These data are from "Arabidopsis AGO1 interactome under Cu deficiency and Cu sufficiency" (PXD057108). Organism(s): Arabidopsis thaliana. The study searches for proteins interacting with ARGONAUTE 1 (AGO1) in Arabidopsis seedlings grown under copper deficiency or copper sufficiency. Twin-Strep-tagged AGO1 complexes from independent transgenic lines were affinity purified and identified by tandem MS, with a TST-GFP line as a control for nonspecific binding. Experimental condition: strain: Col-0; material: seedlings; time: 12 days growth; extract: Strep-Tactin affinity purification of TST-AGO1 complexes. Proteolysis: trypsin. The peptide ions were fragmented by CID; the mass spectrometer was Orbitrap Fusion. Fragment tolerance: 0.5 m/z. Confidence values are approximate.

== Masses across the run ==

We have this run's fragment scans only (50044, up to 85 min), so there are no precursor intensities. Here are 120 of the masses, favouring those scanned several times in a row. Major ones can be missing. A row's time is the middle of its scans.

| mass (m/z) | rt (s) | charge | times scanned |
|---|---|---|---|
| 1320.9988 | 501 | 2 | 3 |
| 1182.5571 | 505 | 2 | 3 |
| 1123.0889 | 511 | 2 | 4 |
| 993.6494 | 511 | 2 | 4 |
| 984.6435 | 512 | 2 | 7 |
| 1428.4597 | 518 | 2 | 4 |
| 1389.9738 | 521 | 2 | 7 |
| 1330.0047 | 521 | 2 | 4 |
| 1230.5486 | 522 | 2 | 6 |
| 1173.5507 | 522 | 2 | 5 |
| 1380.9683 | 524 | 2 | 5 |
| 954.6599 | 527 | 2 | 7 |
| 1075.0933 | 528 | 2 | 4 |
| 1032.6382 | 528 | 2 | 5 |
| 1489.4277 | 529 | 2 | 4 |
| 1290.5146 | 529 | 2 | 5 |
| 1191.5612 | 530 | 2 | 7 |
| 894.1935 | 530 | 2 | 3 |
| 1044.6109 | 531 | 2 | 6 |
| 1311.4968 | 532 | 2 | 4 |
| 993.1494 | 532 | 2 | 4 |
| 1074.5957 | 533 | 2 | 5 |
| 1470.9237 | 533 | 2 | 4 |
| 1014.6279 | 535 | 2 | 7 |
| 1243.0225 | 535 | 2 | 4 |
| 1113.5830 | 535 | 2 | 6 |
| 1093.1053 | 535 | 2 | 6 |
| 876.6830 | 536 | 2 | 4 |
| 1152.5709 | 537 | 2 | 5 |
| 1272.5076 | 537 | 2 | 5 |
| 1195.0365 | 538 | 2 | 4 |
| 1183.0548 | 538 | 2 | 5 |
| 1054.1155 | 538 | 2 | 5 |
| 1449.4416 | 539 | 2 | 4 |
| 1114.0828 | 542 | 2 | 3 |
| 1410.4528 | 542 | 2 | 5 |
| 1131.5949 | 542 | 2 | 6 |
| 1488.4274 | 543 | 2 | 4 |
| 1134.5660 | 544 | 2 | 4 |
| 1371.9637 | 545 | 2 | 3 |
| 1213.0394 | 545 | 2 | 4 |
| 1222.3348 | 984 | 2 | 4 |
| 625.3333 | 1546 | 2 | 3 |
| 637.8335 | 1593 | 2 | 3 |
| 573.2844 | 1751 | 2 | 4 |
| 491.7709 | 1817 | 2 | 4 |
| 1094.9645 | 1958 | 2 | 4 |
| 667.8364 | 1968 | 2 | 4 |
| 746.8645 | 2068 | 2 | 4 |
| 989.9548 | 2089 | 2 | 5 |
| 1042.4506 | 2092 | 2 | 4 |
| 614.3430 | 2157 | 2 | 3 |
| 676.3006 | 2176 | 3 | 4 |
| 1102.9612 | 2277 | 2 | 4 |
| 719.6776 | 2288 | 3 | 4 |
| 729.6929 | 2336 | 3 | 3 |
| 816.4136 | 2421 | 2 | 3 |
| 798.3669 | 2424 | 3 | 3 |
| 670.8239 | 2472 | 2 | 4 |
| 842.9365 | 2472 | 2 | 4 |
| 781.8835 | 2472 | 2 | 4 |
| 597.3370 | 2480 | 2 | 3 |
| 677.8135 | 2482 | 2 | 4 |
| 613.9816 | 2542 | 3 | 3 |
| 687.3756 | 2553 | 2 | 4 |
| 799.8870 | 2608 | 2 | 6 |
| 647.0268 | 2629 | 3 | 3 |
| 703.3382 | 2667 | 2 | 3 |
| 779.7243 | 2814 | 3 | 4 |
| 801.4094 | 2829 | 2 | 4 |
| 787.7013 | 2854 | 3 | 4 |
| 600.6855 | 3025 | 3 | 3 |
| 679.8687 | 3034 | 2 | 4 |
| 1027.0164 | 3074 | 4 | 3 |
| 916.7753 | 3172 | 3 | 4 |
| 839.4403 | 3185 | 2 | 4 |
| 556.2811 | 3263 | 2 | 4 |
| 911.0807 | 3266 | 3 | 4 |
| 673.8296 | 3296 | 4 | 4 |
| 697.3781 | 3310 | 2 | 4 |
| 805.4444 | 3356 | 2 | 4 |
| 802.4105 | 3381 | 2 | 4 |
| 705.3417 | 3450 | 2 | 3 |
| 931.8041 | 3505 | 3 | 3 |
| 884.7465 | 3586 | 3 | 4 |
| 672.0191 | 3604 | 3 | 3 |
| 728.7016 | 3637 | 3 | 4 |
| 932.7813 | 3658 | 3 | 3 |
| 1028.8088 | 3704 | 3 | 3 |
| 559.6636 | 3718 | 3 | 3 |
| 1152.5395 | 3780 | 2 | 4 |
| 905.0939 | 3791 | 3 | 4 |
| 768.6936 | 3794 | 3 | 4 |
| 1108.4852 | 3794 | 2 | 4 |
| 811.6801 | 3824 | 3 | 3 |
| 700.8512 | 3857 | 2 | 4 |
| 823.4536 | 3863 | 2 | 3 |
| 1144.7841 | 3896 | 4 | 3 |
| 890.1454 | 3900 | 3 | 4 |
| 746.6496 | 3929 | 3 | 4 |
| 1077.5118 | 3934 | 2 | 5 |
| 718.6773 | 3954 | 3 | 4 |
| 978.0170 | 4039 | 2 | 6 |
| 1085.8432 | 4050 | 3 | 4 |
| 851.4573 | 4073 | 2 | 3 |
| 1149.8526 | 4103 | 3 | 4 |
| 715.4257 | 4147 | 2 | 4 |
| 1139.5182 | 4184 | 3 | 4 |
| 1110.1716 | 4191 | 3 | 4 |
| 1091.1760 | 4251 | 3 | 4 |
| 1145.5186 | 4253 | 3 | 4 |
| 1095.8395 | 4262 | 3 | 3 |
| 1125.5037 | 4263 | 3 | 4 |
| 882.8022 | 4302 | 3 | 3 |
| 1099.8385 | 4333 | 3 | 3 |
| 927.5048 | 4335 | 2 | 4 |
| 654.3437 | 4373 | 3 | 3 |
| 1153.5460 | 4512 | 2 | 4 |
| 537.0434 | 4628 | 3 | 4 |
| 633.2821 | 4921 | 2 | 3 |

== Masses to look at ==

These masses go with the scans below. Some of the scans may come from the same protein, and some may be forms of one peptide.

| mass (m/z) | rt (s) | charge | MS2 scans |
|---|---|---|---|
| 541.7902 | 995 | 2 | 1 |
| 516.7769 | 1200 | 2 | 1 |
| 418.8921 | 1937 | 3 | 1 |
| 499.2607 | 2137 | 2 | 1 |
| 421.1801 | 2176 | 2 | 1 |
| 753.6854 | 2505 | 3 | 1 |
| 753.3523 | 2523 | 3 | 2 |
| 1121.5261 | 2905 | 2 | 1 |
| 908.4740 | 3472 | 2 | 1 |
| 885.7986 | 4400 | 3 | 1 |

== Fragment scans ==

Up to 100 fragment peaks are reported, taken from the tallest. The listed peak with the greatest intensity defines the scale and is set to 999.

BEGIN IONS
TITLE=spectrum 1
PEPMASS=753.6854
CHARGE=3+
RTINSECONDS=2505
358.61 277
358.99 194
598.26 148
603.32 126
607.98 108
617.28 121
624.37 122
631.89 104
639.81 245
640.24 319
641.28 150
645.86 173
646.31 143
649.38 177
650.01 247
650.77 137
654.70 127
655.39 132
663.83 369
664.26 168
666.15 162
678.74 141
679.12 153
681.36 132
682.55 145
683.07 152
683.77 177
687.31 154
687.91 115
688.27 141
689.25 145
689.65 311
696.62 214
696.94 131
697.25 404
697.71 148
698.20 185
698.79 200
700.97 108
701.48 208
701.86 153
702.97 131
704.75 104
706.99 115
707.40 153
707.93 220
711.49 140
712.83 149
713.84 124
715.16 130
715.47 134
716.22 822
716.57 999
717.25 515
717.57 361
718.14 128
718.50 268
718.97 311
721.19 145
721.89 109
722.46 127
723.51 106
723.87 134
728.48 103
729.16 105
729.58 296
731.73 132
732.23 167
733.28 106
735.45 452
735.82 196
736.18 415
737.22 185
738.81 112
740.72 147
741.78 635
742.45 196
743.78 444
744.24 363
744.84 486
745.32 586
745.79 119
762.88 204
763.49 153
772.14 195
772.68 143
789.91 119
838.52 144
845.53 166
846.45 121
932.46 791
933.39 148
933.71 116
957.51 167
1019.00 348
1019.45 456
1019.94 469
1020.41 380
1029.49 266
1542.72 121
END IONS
Peak labels: none
Candidates: not identified

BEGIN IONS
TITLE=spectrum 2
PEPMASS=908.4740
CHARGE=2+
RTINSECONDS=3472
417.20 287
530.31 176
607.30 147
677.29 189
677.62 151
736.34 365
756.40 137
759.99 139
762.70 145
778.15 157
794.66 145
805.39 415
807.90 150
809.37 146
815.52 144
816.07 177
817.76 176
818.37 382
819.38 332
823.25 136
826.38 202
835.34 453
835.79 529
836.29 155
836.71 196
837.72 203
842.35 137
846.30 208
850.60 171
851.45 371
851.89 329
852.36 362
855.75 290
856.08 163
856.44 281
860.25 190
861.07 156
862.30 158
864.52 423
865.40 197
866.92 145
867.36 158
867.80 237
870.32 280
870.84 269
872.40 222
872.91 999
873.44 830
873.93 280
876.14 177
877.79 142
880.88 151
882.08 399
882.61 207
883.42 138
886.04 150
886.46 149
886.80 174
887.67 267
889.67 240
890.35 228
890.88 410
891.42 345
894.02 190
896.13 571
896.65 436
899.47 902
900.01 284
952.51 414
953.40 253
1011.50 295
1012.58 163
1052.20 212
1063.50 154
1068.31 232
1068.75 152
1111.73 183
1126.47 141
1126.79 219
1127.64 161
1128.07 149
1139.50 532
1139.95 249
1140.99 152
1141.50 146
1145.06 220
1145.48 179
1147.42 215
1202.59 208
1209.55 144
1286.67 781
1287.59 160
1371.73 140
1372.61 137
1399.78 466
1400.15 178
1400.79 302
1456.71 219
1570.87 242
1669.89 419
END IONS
Peak labels:
mz,ion
417.20,y4
530.31,y5
607.30,b5
677.29,y6
736.34,b6
805.39,y8
864.52,b7
865.40,b7 isotope
899.47,prec-H2O^2+
952.51,y9
953.40,y9 isotope
1011.50,b8
1012.58,b8 isotope
1139.50,b10
1209.55,y11
1286.67,b11
1287.59,b11 isotope
1371.73,a12
1399.78,b12
1456.71,b13
1570.87,b14
1669.89,b15
Candidates:
1. SRLSYEQFGAFLGNVK, 0.99
From: Uncharacterized protein At4g15545 (At4g15545, Q93W28)

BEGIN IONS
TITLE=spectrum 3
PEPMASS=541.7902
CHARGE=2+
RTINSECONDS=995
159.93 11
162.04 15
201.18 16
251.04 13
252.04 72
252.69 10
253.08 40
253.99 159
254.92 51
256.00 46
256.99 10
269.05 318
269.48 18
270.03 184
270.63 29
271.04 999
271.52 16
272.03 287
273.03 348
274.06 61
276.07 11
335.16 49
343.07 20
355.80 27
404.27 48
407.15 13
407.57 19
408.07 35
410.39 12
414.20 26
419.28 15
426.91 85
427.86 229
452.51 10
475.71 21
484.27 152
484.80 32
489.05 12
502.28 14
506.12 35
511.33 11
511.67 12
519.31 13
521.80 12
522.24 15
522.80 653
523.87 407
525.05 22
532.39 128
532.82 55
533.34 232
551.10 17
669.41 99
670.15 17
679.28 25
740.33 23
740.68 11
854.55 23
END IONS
Peak labels:
mz,ion
335.16,y5^2+
343.07,b3
404.27,y3
414.20,b4
427.86,y7^2+
484.27,y8^2+
532.39,y4
532.82,prec-H2O^2+
669.41,y5
679.28,b6
740.33,y6
854.55,y7
Candidates:
1. DLNAHKQTR, 0.99
From: Uncharacterized protein At4g15545 (At4g15545, Q93W28)

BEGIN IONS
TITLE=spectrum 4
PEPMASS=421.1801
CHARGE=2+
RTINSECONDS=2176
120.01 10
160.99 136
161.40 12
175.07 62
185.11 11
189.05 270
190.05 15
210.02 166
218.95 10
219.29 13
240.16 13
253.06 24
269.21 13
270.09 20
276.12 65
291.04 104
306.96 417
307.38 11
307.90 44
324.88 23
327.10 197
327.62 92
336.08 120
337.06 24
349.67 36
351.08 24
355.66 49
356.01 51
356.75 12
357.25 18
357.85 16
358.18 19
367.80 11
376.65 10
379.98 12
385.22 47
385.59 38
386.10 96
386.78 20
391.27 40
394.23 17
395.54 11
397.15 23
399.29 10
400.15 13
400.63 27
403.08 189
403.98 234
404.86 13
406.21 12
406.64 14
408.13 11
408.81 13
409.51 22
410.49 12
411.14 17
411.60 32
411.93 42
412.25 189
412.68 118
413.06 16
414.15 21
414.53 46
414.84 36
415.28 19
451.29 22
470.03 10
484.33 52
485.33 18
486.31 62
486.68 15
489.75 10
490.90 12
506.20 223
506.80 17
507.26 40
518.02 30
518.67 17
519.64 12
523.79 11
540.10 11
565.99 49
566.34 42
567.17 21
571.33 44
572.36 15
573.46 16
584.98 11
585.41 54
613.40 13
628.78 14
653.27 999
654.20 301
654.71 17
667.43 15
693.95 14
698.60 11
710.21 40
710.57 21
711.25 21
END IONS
Peak labels:
mz,ion
160.99,a2
175.07,y1
189.05,b2
276.12,y2
327.10,y5^2+
336.08,b3
391.27,y3
412.25,prec-H2O^2+
506.20,y4
653.27,y5
654.20,y5 isotope
Candidates:
1. GMFDDTR, 0.98
From: Uncharacterized protein At4g15545 (At4g15545, Q93W28)

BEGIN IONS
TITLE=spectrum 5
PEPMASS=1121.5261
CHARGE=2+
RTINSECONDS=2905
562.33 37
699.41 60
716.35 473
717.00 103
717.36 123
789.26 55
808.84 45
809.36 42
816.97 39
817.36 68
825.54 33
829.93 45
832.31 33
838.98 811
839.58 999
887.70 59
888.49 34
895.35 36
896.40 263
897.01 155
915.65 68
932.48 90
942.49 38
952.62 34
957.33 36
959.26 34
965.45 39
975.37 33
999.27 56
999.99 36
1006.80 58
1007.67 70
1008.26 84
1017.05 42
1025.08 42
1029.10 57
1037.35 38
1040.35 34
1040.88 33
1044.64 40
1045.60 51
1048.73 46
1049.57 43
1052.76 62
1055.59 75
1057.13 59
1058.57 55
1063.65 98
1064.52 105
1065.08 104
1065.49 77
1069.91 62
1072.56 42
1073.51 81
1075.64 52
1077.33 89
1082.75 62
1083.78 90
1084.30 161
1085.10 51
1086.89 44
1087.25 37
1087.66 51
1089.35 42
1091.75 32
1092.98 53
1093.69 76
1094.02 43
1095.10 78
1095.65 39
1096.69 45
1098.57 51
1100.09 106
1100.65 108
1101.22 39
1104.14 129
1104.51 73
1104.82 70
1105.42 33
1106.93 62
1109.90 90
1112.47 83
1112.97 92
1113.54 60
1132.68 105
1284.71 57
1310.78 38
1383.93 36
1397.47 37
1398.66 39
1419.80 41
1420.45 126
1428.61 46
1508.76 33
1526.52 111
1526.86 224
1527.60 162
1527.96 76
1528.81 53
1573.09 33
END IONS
Peak labels:
mz,ion
562.33,y5
716.35,y7
838.98,y16^2+
896.40,y17^2+
932.48,y9
1045.60,y10
1112.47,prec-H2O^2+
1132.68,y11
1310.78,b12
1419.80,y14
1508.76,b14-H2O
1526.86,b14
Candidates:
1. GMFDDTRSSISISEPGSQTAR, 0.99
From: Uncharacterized protein At4g15545 (At4g15545, Q93W28)

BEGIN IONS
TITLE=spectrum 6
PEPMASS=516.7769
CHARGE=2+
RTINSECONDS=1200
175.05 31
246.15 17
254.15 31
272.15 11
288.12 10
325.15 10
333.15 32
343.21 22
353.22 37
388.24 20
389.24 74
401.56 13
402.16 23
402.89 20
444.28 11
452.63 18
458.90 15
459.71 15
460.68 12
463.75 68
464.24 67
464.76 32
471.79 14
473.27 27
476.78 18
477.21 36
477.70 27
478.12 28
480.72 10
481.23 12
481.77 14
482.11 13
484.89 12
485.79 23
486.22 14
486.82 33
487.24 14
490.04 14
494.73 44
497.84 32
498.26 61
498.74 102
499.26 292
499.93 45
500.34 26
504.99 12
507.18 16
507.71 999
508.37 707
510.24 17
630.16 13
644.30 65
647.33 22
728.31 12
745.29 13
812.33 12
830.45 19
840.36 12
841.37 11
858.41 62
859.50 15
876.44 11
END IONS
Peak labels:
mz,ion
175.05,y1
389.24,y3
402.16,y6^2+
498.26,b4-NH3
507.71,prec-H2O^2+
644.30,b5
647.33,y5
858.41,b7
859.50,b7 isotope
Candidates:
1. QTREETLR, 0.90
From: Uncharacterized protein At4g15545 (At4g15545, Q93W28)

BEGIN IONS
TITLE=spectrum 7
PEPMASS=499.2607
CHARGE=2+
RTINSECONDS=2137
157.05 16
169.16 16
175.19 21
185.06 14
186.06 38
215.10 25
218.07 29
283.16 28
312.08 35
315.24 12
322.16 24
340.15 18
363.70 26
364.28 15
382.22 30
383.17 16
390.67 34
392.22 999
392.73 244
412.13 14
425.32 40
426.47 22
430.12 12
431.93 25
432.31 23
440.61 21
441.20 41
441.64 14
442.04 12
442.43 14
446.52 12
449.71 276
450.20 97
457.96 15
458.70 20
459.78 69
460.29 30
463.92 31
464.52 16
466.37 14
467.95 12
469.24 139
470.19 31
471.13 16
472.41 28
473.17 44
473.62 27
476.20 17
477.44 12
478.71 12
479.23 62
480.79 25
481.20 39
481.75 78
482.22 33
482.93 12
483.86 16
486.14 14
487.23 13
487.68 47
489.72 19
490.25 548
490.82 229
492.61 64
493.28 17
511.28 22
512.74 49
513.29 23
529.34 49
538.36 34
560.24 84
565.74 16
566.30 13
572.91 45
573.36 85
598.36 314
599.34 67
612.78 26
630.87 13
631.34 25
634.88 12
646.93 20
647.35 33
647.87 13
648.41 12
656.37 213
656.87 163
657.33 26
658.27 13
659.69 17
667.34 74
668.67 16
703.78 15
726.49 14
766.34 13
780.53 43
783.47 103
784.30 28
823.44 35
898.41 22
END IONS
Peak labels:
mz,ion
175.19,y1
215.10,b2
322.16,y2
382.22,b4-H2O
392.22,y6^2+
449.71,y7^2+
469.24,y3
470.19,y3 isotope
490.25,prec-H2O^2+
511.28,b5-H2O
529.34,b5
598.36,y4
599.34,y4 isotope
783.47,y6
784.30,y6 isotope
823.44,b7
898.41,y7
Candidates:
1. VDGKEFFR, 0.99
From: Uncharacterized protein At4g15545 (At4g15545, Q93W28)

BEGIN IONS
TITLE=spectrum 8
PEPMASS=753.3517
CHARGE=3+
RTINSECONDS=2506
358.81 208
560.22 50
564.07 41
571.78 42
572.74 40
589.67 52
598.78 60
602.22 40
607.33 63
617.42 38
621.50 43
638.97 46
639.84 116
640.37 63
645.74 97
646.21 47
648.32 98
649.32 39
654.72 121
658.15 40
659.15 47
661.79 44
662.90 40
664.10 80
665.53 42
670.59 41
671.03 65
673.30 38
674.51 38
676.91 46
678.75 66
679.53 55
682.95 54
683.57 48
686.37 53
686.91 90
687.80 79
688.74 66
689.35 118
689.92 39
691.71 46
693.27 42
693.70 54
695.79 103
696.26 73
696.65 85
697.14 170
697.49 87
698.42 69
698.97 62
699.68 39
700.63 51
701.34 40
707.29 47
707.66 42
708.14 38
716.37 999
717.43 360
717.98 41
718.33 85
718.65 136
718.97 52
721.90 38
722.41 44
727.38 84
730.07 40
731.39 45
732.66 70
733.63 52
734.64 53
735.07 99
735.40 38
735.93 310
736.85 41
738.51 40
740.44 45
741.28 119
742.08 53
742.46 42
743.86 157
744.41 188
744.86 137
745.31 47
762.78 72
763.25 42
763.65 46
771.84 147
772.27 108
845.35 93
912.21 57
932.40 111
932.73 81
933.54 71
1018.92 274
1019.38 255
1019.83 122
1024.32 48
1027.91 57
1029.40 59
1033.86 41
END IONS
Peak labels:
mz,ion
358.81,y7^2+
654.72,b12-H2O^2+
664.10,b12^2+
716.37,y7
717.43,y7 isotope
771.84,b14^2+
845.35,y8
932.40,y9
Candidates:
1. GM[+15.9949]FDDTRSSISISEPGSQTAR, 0.90
From: Uncharacterized protein At4g15545 (At4g15545, Q93W28)

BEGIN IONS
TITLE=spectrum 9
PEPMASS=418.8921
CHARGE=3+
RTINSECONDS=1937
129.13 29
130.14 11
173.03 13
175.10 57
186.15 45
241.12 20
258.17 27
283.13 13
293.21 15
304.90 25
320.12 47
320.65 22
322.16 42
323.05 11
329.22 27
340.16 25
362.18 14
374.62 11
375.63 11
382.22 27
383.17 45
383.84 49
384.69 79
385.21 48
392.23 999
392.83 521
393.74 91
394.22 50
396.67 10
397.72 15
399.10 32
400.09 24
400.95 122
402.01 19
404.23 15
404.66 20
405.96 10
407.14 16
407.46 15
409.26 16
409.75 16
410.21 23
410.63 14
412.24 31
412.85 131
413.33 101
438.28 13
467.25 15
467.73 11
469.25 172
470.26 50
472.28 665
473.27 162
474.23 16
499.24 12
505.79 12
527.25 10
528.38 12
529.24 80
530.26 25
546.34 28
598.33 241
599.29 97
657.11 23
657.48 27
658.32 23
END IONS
Against scan 7, this peptide measures about 257.15 Da heavier. Recurring here: scan 7's y1, y2, y3, y4 and y6^2+. Moved by the same mass: scan 7's b2 to 472.28 (b4 here).
Peak labels:
mz,ion
175.10,y1
241.12,b2-NH3
258.17,b2
322.16,y2
340.16,b3-NH3
392.23,y6^2+
412.85,prec-H2O^3+
469.25,y3
470.26,y3 isotope
472.28,b4
473.27,b4 isotope
529.24,b5
530.26,b5 isotope
598.33,y4
599.29,y4 isotope
657.48,b6
Candidates:
1. TRVDGKEFFR, 0.99
From: Uncharacterized protein At4g15545 (At4g15545, Q93W28)

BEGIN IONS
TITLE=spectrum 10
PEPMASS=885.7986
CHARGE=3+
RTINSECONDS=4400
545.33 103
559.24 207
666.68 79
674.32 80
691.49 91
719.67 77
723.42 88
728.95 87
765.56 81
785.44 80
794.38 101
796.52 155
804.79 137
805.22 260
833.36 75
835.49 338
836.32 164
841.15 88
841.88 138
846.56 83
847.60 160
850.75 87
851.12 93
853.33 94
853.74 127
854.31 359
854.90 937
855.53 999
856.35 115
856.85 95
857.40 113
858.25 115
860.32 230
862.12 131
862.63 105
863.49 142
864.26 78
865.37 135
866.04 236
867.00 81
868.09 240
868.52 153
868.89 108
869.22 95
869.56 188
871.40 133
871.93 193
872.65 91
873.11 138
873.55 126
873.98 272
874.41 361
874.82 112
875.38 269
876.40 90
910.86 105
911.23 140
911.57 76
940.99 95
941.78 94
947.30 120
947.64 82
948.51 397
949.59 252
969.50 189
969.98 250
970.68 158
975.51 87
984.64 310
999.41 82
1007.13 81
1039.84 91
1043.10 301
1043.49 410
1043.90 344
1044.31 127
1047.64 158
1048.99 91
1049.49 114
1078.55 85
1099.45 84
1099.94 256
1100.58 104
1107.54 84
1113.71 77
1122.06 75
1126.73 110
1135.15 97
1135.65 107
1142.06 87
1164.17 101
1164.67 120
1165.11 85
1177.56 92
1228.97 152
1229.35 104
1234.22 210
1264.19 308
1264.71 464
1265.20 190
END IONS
Peak labels:
mz,ion
559.24,y5
666.68,b12^2+
719.67,y12^2+
723.42,b13^2+
835.49,y7
836.32,y7 isotope
854.31,b15^2+
911.23,b16^2+
940.99,y16^2+
947.30,b9
948.51,y8
949.59,y8 isotope
969.50,y17^2+
984.64,b17^2+
1043.10,y18^2+
1047.64,y9
1048.99,b18^2+
1164.17,y20^2+
1264.19,y22^2+
Candidates:
1. KAEEIFGGDNRDLYVIFEGLITR, 0.99
From: Uncharacterized protein At4g15545 (At4g15545, Q93W28)

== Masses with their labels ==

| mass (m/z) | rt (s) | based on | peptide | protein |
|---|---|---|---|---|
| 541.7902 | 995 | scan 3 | DLNAHKQTR | At4g15545 |
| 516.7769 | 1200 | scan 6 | QTREETLR | At4g15545 |
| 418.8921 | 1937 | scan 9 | TRVDGKEFFR | At4g15545 |
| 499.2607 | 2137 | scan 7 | VDGKEFFR | At4g15545 |
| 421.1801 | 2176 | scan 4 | GMFDDTR | At4g15545 |
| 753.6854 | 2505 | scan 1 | no label | - |
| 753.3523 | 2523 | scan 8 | GM[+15.9949]FDDTRSSISISEPGSQTAR | At4g15545 |
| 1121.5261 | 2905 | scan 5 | GMFDDTRSSISISEPGSQTAR | At4g15545 |
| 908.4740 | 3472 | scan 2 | SRLSYEQFGAFLGNVK | At4g15545 |
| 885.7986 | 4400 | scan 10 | KAEEIFGGDNRDLYVIFEGLITR | At4g15545 |

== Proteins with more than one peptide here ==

- Scans 2, 3, 4, 5, 6, 7, 8, 9 and 10: 8 peptides of Uncharacterized protein At4g15545 (At4g15545, Q93W28). These scans cover residues 248-278 and 282-334 of its 337 residues.